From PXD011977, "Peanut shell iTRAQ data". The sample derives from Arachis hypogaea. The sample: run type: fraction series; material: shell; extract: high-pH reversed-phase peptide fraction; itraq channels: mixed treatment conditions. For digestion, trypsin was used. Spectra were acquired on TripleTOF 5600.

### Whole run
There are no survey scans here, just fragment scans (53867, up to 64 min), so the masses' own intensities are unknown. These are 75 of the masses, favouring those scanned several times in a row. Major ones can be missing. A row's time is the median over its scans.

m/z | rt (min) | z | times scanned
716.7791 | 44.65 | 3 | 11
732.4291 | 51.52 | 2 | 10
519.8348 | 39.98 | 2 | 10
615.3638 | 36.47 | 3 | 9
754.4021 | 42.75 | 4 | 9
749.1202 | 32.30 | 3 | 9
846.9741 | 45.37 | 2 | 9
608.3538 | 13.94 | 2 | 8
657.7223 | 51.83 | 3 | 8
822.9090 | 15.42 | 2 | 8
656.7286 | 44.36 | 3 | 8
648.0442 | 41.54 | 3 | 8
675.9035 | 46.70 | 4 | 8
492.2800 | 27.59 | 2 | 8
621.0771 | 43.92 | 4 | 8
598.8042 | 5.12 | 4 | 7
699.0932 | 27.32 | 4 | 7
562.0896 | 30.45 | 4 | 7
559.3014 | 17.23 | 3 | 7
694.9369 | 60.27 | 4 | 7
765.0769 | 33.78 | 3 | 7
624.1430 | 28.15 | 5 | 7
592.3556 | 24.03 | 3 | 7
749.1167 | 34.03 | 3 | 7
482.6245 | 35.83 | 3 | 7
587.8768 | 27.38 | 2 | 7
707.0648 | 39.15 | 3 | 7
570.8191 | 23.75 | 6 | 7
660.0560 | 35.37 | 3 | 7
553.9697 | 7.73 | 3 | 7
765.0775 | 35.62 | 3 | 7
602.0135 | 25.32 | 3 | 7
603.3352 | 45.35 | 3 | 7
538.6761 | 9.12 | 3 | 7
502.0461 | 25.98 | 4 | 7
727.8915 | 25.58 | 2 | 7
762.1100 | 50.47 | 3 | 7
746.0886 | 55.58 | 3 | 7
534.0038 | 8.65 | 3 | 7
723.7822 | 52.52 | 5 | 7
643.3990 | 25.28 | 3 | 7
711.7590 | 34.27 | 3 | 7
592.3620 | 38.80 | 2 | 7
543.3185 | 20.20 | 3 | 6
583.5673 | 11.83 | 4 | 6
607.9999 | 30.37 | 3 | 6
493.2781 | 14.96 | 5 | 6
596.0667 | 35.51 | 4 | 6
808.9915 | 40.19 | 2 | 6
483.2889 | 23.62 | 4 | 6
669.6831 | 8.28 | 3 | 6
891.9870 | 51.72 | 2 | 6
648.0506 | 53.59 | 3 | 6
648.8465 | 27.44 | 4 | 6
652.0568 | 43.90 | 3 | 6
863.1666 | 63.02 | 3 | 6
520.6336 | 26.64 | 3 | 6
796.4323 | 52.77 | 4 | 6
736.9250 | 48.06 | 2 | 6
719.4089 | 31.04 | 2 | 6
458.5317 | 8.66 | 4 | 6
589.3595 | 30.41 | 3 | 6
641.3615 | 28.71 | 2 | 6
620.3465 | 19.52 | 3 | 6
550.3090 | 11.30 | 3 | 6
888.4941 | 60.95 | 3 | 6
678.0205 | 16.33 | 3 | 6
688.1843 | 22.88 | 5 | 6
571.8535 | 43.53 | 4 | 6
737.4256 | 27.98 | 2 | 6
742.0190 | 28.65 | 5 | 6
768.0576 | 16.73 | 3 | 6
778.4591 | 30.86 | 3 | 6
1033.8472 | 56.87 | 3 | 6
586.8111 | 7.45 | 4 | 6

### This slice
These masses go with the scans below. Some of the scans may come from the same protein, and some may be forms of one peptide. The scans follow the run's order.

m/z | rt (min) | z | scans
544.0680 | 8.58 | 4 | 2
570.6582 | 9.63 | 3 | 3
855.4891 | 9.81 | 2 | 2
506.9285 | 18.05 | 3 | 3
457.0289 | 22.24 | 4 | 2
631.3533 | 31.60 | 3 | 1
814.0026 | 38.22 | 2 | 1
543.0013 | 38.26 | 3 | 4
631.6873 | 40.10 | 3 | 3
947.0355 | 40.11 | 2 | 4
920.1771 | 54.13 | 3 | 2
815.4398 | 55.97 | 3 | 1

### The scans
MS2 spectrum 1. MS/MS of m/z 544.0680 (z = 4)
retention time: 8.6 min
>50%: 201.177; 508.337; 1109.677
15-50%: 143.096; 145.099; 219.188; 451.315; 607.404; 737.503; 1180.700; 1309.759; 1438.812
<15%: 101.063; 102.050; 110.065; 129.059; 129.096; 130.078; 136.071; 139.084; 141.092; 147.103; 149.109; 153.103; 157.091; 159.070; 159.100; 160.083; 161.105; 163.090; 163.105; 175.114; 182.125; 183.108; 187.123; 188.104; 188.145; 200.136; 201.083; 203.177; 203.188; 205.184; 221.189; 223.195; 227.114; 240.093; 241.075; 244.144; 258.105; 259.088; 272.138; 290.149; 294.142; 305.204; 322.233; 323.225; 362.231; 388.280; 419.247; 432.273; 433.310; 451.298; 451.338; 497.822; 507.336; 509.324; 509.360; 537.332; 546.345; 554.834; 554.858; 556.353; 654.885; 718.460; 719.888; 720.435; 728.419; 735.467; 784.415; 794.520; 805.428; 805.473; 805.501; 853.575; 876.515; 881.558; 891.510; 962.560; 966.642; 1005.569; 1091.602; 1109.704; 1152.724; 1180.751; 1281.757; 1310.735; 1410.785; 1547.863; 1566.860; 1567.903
Peptide: (+304.21)-K(+304.21)GSLDAEEQVGK(+304.21)
Est. probability: 99%
Assignments: 258.105 EQ internal | 432.273 b_3-H2O++ | 451.315 y_1 | 497.822 b_4++ | 508.337 y_2 | 546.345 b_5-H2O++ | 607.404 y_3 | 719.888 b_8++ | 735.467 y_4 | 737.503 b_1 | 794.520 b_2 | 853.575 a_3 | 881.558 b_3 | 1109.677 b_5 | 1180.700 b_6 | 1281.757 a_7 | 1309.759 b_7 | 1438.812 b_8 | 1566.860 b_9

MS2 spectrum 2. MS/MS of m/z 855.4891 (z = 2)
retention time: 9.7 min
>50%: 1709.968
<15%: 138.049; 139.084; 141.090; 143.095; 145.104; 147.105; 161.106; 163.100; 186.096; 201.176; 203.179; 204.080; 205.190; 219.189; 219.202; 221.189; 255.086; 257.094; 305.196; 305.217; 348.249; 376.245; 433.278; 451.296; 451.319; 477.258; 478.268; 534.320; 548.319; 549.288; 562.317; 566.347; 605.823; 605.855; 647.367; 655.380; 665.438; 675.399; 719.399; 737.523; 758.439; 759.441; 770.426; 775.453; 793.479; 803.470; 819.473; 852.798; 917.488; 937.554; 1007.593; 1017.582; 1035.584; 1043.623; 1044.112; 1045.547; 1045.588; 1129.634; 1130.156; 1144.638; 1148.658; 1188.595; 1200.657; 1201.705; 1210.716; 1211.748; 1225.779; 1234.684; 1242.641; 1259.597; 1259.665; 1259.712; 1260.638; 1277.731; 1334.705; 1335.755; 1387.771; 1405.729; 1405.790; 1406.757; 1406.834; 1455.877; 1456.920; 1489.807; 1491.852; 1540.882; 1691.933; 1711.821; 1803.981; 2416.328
Peptide: (+304.21)-AGELQNQVDK(+304.21)
Est. probability: 99%
Assignments: 348.249 a_1 | 376.245 b_1 | 433.278 b_2 | 451.319 y_1 | 534.320 a_3 | 562.317 b_3 | 566.347 y_2 | 675.399 b_4 | 775.453 y_4-H2O | 793.479 y_4 | 803.470 b_5 | 917.488 b_6 | 1017.582 y_6-H2O | 1035.584 y_6 | 1045.547 b_7 | 1144.638 b_8 | 1148.658 y_7 | 1242.641 b_9-NH3 | 1259.665 b_9 | 1259.712 y_8-H2O | 1334.705 y_9 | 1709.968 precursor

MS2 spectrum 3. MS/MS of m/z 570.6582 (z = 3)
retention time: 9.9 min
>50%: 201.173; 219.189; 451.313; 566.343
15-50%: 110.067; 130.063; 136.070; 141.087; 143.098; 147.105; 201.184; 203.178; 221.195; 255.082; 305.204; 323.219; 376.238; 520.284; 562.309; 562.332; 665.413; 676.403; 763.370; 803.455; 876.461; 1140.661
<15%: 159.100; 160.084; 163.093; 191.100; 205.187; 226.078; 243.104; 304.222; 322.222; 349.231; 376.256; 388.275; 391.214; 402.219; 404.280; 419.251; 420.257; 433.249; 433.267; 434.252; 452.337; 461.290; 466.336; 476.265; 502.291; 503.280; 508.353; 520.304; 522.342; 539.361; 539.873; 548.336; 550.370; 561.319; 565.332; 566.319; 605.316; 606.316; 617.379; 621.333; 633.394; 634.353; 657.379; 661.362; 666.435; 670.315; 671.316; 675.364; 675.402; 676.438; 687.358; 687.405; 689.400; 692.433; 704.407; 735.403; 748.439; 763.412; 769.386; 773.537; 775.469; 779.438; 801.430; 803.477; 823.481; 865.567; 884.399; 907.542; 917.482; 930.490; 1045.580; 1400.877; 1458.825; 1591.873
The same neutral mass as scan 2, at another charge and at about the same time. The peaks in common include that scan's b_2, b_3, b_4, b_5, b_6, y_1 and y_2.
Peptide: (+304.21)-AGELQNQVDK(+304.21)
Est. probability: 99%
Assignments: 376.256 b_1 | 433.267 b_2 | 451.313 y_1 | 548.336 y_2-H2O | 562.309 b_3 | 566.319 y_7-NH3++ | 566.343 y_2 | 657.379 b_4-H2O | 665.413 y_3 | 675.402 b_4 | 775.469 y_4-H2O | 803.455 b_5 | 917.482 b_6

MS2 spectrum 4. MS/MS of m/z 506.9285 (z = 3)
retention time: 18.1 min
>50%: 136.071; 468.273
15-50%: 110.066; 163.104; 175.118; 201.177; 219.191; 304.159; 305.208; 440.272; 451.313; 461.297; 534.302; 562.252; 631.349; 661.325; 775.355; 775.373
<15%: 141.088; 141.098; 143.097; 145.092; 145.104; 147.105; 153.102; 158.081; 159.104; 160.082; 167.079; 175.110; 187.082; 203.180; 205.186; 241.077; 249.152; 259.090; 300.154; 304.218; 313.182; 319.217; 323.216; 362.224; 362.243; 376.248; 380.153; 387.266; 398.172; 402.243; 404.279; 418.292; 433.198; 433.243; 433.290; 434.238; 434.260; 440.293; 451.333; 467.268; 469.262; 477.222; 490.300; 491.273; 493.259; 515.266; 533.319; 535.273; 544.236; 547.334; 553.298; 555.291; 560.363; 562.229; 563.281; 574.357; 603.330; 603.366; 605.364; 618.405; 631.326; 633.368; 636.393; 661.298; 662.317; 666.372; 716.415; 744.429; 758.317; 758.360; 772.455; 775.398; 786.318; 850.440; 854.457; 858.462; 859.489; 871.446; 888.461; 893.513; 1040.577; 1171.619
Peptide: (+304.21)-YYLNVEEER
Est. probability: 99%
Assignments: 175.118 y_1 | 304.159 y_2 | 433.198 y_3 | 440.272 a_1 | 468.273 b_1 | 544.236 y_4-H2O | 562.252 y_4 | 631.349 b_2 | 661.325 y_5 | 716.415 a_3 | 744.429 b_3 | 758.317 y_6-NH3 | 775.355 y_6 | 858.462 b_4

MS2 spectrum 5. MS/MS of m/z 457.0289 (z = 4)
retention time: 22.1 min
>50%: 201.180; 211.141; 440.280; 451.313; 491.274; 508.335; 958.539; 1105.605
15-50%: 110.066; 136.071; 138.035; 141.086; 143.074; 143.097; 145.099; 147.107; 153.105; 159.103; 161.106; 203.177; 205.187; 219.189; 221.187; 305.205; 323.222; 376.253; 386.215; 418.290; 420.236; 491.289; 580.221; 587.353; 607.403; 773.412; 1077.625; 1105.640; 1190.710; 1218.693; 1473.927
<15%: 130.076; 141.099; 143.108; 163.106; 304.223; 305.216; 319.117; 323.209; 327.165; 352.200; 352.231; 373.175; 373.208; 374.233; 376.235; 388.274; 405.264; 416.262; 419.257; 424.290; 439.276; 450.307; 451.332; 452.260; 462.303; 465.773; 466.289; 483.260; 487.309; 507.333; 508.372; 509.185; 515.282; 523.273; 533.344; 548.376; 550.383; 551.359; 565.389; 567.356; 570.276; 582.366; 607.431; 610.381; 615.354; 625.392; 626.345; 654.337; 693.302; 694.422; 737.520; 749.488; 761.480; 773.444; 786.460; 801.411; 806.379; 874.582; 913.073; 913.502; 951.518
Peptide: no confident match

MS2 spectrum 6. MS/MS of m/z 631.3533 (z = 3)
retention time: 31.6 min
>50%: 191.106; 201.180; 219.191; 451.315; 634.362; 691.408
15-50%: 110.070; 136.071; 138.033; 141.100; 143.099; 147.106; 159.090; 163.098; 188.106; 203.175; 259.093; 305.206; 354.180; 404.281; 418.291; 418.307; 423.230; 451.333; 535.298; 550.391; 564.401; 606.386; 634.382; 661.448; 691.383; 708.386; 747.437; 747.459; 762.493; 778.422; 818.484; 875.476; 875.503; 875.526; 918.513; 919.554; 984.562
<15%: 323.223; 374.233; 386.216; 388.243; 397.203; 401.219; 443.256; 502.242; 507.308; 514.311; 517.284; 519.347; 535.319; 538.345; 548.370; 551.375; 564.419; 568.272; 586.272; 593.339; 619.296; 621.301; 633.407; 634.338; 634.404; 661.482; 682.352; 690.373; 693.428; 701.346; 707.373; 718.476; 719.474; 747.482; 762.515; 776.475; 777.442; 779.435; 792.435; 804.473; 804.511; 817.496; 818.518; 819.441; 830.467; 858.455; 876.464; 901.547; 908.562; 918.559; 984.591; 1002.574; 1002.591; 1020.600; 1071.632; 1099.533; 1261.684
Peptide: (+304.21)-LTGDLNVPAGQVTFR
Est. probability: 90%
Assignments: 418.291 b_1 | 423.230 y_3 | 519.347 b_2 | 548.370 a_3 | 691.383 b_4 | 707.373 y_6 | 776.475 a_5 | 778.422 y_7 | 804.473 b_5 | 858.455 y_8-NH3 | 875.476 y_8 | 918.513 b_6

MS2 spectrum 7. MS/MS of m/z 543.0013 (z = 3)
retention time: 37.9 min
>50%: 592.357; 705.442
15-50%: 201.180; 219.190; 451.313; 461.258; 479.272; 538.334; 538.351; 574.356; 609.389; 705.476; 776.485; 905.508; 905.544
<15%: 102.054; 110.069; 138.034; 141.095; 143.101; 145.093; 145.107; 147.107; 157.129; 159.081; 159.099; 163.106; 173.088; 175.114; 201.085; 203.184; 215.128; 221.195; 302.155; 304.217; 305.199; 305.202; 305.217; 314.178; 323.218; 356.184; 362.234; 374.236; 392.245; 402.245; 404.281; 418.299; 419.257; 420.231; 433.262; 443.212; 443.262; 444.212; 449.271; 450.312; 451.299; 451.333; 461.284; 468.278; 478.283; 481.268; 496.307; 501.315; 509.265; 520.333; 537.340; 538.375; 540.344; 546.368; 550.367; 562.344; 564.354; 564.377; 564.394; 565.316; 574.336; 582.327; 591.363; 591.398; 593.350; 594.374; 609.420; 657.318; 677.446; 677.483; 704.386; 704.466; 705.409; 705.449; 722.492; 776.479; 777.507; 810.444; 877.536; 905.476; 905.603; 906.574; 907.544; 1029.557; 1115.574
Peptide: (+304.21)-SSLLAELASK(+304.21)
Est. probability: 99%
Assignments: 102.054 immonium E | 305.199 y_3++ | 392.245 b_1 | 451.313 y_1 | 461.258 b_2-H2O | 479.272 b_2 | 520.333 y_2-H2O | 538.351 y_2 | 564.377 a_3 | 574.356 b_3-H2O | 592.357 b_3 | 609.389 y_3 | 677.446 a_4 | 704.466 y_4-H2O | 705.442 b_4 | 776.485 b_5 | 905.508 b_6

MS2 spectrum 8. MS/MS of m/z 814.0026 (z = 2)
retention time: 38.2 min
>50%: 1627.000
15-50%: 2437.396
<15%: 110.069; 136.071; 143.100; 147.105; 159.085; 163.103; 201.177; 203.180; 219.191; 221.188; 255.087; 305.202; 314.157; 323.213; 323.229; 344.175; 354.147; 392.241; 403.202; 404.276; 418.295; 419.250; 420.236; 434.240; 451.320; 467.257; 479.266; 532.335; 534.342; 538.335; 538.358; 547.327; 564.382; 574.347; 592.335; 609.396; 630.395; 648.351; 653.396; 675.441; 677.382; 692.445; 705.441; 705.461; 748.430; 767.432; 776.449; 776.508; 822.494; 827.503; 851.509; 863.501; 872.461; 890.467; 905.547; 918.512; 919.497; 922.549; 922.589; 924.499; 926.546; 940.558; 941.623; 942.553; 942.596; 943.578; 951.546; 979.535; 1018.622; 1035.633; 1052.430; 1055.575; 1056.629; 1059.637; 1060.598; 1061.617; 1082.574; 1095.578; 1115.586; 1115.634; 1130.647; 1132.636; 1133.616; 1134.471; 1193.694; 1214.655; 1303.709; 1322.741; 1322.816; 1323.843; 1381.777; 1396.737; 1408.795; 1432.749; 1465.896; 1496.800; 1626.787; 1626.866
Same neutral mass as scan 7, in a different charge state and at about the same time. The peaks in common include scan 7's b_1, b_4, y_1, y_2 and y_3.
Peptide: (+304.21)-SSLLAELASK(+304.21)
Est. probability: 90%
Assignments: 392.241 b_1 | 451.320 y_1 | 538.358 y_2 | 574.347 b_3-H2O | 609.396 y_3 | 705.441 b_4 | 851.509 y_5 | 922.549 y_6 | 1018.622 b_7 | 1035.633 y_7

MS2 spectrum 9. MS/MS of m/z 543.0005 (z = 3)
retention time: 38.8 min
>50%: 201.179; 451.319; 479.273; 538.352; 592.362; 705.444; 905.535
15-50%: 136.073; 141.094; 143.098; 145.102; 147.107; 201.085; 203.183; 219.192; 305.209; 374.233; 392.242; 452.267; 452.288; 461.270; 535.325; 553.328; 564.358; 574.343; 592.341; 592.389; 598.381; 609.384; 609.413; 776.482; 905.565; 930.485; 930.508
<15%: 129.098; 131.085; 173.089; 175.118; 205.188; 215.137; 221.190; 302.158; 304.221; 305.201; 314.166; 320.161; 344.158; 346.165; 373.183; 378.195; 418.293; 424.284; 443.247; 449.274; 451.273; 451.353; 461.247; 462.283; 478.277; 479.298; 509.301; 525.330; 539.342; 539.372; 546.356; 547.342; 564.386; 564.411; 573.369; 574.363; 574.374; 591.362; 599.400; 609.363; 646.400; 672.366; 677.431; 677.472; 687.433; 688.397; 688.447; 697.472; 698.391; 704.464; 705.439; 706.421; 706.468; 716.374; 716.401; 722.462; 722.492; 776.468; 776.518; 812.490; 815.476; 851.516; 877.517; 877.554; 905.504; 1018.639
The same precursor as scan 7. Recurring here: that scan's b_2, b_3, b_4, b_5, y_1, y_2, y_3 and y_3++.
Peptide: (+304.21)-SSLLAELASK(+304.21)
Est. probability: 99%
Assignments: 201.085 AE internal | 305.201 y_3++ | 392.242 b_1 | 451.319 y_1 | 461.270 b_2-H2O | 479.273 b_2 | 538.352 y_2 | 564.358 a_3 | 574.343 b_3-H2O | 592.362 b_3 | 609.384 y_3 | 687.433 b_4-H2O | 704.464 y_4-H2O | 705.444 b_4 | 722.462 y_4 | 776.482 b_5 | 851.516 y_5 | 905.535 b_6

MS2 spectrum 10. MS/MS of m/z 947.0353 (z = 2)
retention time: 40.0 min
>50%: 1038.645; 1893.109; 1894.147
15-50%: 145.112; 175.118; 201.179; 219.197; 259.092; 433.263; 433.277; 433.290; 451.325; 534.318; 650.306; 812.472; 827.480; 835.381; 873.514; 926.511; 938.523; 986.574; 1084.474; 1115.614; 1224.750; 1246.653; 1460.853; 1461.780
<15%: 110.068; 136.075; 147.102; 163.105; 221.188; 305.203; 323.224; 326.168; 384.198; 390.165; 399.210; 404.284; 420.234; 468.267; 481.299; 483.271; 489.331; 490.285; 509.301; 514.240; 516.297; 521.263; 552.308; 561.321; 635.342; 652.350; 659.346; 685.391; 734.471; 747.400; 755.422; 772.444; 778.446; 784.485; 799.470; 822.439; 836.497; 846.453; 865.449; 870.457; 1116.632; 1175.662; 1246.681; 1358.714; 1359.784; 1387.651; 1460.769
Peptide: (+304.21)-QTLMELTLNEQLR
Est. probability: 99%
Assignments: 175.118 y_1 | 433.277 b_1 | 534.318 b_2 | 659.346 y_5 | 772.444 y_6 | 778.446 b_4 | 938.523 precursor-NH3++ | 986.574 y_8 | 1115.614 y_9 | 1246.653 y_10 | 1460.769 y_12

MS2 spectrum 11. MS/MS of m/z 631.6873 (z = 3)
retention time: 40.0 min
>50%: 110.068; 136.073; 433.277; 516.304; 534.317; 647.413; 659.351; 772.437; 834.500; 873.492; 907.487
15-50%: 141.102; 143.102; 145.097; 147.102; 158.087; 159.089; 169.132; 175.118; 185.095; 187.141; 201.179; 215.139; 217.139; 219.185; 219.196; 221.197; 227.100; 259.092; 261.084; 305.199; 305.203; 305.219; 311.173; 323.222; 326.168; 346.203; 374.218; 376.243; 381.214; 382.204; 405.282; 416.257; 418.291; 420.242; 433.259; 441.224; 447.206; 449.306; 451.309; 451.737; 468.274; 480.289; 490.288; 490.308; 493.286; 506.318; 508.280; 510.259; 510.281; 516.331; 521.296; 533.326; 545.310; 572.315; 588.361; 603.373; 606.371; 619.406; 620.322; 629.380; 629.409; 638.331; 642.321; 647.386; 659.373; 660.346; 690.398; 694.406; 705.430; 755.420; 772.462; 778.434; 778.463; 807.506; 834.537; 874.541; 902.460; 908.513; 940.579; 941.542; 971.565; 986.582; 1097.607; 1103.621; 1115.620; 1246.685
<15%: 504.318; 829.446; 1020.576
The same neutral mass as scan 10, at another charge and at about the same time. Shared peaks include scan 10's b_1, b_2, b_4, y_1, y_5, y_6, y_8 and y_9.
Peptide: (+304.21)-QTLMELTLNEQLR
Est. probability: 99%
Assignments: 175.118 y_1 | 405.282 a_1 | 416.257 y_3 | 433.277 b_1 | 506.318 a_2 | 516.304 b_2-H2O | 534.317 b_2 | 545.310 y_4 | 619.406 a_3 | 629.380 b_3-H2O | 642.321 y_5-NH3 | 647.413 b_3 | 659.351 y_5 | 755.420 y_6-NH3 | 772.437 y_6 | 778.434 b_4 | 873.492 y_7 | 907.487 b_5 | 986.582 y_8 | 1020.576 b_6 | 1097.607 y_9-H2O | 1103.621 b_7-H2O | 1115.620 y_9

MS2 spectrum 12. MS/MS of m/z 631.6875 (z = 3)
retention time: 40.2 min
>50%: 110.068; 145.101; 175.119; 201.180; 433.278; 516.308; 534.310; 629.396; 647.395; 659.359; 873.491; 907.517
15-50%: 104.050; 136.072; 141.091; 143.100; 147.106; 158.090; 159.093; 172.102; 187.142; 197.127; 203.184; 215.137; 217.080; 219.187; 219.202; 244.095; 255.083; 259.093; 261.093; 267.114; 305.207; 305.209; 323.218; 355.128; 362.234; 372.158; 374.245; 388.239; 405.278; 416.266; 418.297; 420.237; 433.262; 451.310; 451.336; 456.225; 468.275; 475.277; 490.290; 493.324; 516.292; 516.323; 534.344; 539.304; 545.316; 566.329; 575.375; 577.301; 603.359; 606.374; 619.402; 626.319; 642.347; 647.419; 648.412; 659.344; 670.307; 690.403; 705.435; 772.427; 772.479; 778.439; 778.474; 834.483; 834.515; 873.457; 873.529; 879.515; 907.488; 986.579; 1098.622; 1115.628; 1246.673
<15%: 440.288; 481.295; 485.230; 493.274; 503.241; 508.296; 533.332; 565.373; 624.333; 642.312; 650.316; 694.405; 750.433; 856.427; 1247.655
The same precursor as scan 11 and at about the same time. Shared peaks include scan 11's b_4, b_5, y_1, y_3, y_5, y_6, y_7 and y_8.
Peptide: (+304.21)-QTLMELTLNEQLR
Est. probability: 99%
Assignments: 104.050 immonium M | 158.090 y_1-NH3 | 175.119 y_1 | 405.278 a_1 | 416.266 y_3 | 433.278 b_1 | 516.308 b_2-H2O | 534.310 b_2 | 619.402 a_3 | 629.396 b_3-H2O | 642.312 y_5-NH3 | 647.395 b_3 | 659.344 y_5 | 772.427 y_6 | 778.439 b_4 | 873.491 y_7 | 907.488 b_5 | 986.579 y_8

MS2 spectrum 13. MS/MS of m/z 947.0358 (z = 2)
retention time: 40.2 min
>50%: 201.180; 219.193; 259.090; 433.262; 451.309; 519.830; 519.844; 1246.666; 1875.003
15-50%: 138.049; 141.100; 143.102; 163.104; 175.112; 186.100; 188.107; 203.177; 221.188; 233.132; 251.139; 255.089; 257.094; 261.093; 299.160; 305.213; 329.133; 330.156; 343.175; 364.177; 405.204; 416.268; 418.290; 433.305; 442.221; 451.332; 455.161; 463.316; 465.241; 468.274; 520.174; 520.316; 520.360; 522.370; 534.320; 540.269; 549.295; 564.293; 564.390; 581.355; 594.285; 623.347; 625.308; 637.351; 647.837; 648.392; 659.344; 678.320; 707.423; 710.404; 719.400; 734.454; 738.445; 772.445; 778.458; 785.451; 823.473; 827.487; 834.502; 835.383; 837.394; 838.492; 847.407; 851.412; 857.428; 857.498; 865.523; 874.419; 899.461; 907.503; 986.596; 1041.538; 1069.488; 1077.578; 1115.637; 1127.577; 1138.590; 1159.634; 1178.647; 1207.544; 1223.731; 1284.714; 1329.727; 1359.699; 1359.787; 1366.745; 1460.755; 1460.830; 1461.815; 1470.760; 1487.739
The same precursor as scan 10 and at about the same time. The peaks in common include that scan's b_2, b_4, y_6, y_8, y_9 and y_10.
Peptide: (+304.21)-QTLMELTLNEQLR
Est. probability: 90%
Assignments: 416.268 y_3 | 534.320 b_2 | 772.445 y_6 | 778.458 b_4 | 907.503 b_5 | 986.596 y_8 | 1115.637 y_9 | 1246.666 y_10

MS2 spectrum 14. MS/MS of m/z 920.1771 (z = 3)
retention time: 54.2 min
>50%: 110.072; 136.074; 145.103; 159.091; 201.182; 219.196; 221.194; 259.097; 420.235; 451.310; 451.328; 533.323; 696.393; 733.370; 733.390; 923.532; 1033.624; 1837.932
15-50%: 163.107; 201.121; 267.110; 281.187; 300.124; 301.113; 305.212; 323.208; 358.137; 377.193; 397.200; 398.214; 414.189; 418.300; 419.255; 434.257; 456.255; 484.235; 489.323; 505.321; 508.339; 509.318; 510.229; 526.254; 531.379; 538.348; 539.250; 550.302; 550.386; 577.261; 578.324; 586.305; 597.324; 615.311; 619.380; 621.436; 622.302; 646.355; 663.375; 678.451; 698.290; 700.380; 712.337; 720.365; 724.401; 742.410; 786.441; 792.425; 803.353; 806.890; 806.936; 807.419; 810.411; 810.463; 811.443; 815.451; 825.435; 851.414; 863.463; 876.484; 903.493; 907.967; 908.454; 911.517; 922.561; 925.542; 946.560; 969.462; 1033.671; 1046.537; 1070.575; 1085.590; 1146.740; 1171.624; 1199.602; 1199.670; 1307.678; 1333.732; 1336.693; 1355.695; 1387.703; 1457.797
Peptide: (+304.21)-DIYNIFEHEFLPSDLAVK(+304.21)
Est. probability: 99%
Assignments: 110.072 immonium H | 136.074 immonium Y | 305.212 whole tag | 420.235 b_1 | 451.310 y_1 | 505.321 a_2 | 533.323 b_2 | 550.386 y_2 | 696.393 b_3 | 733.370 b_9++ | 792.425 b_4-H2O | 806.890 b_10++ | 923.532 b_5 | 1033.624 y_7 | 1070.575 b_6 | 1171.624 a_7 | 1199.602 b_7 | 1336.693 b_8

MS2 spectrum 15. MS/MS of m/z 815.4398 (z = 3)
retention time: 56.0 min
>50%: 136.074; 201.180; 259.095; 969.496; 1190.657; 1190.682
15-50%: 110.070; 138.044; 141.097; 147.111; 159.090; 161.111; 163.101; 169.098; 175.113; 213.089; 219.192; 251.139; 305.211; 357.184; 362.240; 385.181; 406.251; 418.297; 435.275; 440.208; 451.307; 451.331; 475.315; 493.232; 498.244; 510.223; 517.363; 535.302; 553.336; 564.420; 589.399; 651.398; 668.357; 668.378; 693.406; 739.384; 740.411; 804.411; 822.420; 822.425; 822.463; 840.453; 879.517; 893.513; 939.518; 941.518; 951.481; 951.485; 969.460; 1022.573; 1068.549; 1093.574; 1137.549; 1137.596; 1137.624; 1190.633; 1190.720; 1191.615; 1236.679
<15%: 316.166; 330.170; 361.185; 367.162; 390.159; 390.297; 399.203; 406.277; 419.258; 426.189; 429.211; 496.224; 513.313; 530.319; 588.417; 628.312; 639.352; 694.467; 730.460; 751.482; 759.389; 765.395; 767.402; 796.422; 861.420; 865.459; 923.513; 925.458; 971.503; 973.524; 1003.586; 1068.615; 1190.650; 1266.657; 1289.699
Peptide: (+304.21)-TFDATEVSVPAESIYELLR
Est. probability: 99%
Assignments: 136.074 immonium Y | 305.211 whole tag | 513.313 y_4-NH3 | 553.336 b_2 | 668.357 b_3 | 693.406 y_5 | 739.384 b_4 | 822.425 b_5-H2O | 840.453 b_5 | 893.513 y_7 | 951.481 b_6-H2O | 969.496 b_6 | 1068.549 b_7 | 1093.574 y_9 | 1190.633 y_10 | 1289.699 y_11

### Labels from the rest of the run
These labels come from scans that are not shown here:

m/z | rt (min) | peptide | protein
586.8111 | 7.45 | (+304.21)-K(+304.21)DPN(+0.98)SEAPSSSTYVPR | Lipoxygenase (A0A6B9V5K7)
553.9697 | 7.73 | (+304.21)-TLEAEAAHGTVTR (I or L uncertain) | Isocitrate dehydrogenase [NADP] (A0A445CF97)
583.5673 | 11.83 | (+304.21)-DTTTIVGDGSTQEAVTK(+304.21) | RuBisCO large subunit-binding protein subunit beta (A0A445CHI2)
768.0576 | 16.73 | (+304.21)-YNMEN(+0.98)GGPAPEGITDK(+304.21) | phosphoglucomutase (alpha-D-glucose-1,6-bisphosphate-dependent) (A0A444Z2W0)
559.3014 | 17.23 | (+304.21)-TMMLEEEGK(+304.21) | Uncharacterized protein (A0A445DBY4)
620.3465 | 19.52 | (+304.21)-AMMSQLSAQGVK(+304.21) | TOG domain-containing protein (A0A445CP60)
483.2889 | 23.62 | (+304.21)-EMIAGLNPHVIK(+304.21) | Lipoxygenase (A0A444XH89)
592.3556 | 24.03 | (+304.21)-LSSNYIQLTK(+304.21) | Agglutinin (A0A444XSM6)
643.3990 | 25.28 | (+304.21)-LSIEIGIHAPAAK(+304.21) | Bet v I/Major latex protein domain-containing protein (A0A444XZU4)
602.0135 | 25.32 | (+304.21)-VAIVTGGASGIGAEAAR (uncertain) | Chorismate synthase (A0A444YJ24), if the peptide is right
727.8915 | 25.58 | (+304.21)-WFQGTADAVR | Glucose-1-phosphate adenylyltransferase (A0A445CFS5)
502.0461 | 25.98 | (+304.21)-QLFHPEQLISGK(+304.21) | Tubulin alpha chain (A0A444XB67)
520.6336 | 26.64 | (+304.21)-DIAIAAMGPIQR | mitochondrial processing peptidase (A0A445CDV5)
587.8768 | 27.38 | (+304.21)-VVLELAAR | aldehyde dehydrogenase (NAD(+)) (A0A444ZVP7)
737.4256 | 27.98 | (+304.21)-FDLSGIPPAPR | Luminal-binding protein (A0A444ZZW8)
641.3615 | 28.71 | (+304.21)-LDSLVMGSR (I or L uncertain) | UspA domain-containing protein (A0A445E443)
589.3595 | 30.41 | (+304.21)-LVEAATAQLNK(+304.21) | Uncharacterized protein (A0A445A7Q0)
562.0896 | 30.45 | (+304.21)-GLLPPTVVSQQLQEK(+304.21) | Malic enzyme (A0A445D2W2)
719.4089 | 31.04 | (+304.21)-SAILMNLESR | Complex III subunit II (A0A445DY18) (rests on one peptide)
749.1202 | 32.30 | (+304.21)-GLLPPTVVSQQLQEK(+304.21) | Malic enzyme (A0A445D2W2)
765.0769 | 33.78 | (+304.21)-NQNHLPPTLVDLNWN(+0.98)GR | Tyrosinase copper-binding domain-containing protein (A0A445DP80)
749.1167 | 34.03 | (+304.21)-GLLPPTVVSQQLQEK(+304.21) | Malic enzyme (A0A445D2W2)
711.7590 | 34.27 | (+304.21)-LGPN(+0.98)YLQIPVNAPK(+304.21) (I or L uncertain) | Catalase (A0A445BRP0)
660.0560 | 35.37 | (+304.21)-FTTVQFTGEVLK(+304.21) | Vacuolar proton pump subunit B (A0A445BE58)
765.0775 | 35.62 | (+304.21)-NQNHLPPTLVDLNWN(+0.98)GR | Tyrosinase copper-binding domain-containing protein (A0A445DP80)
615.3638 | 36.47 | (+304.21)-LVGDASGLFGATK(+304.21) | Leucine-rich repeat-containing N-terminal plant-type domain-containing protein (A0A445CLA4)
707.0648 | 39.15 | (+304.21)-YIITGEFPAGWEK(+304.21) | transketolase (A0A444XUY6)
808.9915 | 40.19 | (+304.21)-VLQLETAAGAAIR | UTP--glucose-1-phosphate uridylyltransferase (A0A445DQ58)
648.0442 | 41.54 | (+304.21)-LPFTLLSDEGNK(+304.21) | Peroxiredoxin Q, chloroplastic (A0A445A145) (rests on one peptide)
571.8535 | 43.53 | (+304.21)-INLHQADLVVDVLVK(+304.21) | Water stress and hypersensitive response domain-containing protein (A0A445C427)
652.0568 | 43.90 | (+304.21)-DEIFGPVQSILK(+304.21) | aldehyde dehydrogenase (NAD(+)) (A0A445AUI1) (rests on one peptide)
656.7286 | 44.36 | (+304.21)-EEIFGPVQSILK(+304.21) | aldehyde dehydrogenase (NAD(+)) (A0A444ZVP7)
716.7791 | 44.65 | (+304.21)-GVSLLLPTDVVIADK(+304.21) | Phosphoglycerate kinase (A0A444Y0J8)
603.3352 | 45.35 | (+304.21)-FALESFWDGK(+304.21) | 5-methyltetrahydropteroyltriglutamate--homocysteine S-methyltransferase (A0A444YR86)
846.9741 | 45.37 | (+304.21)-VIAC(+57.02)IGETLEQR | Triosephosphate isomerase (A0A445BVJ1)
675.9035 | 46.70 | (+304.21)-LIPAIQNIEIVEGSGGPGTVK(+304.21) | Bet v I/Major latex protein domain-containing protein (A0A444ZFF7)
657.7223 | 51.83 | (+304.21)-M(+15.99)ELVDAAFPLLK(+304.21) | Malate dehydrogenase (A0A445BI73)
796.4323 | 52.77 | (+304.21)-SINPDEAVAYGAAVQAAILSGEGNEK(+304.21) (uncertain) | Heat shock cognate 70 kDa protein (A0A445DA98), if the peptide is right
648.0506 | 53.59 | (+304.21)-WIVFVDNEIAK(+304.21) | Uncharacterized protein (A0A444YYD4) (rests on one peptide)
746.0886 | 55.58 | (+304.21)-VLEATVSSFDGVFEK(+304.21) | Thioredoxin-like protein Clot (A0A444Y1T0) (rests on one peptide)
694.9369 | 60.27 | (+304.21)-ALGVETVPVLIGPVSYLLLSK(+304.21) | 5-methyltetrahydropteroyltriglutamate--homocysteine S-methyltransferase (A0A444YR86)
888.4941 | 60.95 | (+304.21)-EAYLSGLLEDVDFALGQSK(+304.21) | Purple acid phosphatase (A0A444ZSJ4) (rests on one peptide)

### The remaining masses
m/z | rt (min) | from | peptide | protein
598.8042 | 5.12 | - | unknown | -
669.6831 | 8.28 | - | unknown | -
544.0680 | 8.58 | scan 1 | (+304.21)-K(+304.21)GSLDAEEQVGK(+304.21) | Uncharacterized protein (A0A444X716)
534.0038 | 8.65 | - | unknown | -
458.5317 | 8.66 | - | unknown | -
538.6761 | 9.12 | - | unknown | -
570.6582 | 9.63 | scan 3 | (+304.21)-AGELQNQVDK(+304.21) | Uncharacterized protein (A0A444X716)
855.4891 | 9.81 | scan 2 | (+304.21)-AGELQNQVDK(+304.21) | Uncharacterized protein (A0A444X716)
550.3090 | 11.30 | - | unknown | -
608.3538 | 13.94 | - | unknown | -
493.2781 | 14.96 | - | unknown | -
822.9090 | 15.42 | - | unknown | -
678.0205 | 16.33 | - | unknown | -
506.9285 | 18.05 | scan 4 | (+304.21)-YYLNVEEER | Eukaryotic translation initiation factor 3 subunit A (A0A444YMJ1)
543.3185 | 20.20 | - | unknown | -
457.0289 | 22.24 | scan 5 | unknown | -
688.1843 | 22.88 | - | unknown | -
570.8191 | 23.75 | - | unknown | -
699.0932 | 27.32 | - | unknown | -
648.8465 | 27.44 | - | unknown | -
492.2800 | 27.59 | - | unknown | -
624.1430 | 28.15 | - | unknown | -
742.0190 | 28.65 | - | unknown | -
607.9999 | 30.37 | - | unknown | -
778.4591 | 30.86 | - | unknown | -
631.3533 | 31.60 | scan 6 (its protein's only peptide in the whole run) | (+304.21)-LTGDLNVPAGQVTFR | Uncharacterized protein (A0A445EPP3) (rests on one peptide)
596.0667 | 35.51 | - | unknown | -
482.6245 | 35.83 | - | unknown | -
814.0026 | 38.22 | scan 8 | (+304.21)-SSLLAELASK(+304.21) | Eukaryotic translation initiation factor 3 subunit A (A0A444YMJ1)
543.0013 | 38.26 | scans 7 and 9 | (+304.21)-SSLLAELASK(+304.21) | Eukaryotic translation initiation factor 3 subunit A (A0A444YMJ1)
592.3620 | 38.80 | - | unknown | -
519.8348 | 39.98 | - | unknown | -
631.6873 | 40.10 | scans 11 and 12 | (+304.21)-QTLMELTLNEQLR | Eukaryotic translation initiation factor 3 subunit A (A0A444YMJ1)
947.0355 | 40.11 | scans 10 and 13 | (+304.21)-QTLMELTLNEQLR | Eukaryotic translation initiation factor 3 subunit A (A0A444YMJ1)
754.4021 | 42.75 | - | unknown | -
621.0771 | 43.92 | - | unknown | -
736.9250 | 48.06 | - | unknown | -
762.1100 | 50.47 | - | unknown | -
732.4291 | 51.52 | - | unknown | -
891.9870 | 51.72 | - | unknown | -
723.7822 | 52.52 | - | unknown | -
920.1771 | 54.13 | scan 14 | (+304.21)-DIYNIFEHEFLPSDLAVK(+304.21) | Eukaryotic translation initiation factor 3 subunit A (A0A444YMJ1)
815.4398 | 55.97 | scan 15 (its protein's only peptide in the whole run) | (+304.21)-TFDATEVSVPAESIYELLR | BED-type domain-containing protein (A0A444ZWH1) (rests on one peptide)
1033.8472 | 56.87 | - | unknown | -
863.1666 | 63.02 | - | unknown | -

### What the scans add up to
- Scans 1, 2 and 3: 2 peptides of Uncharacterized protein (Ahy_B10g105056, A0A444X716). These scans cover residues 107-118 and 123-132 of its 453 residues.
- Scans 4, 7, 8, 9, 10, 11, 12, 13 and 14: 4 peptides of Eukaryotic translation initiation factor 3 subunit A (Ahy_B06g081995, A0A444YMJ1). These scans cover residues 375-384, 396-413, 661-673 and 796-804 of its 961 residues.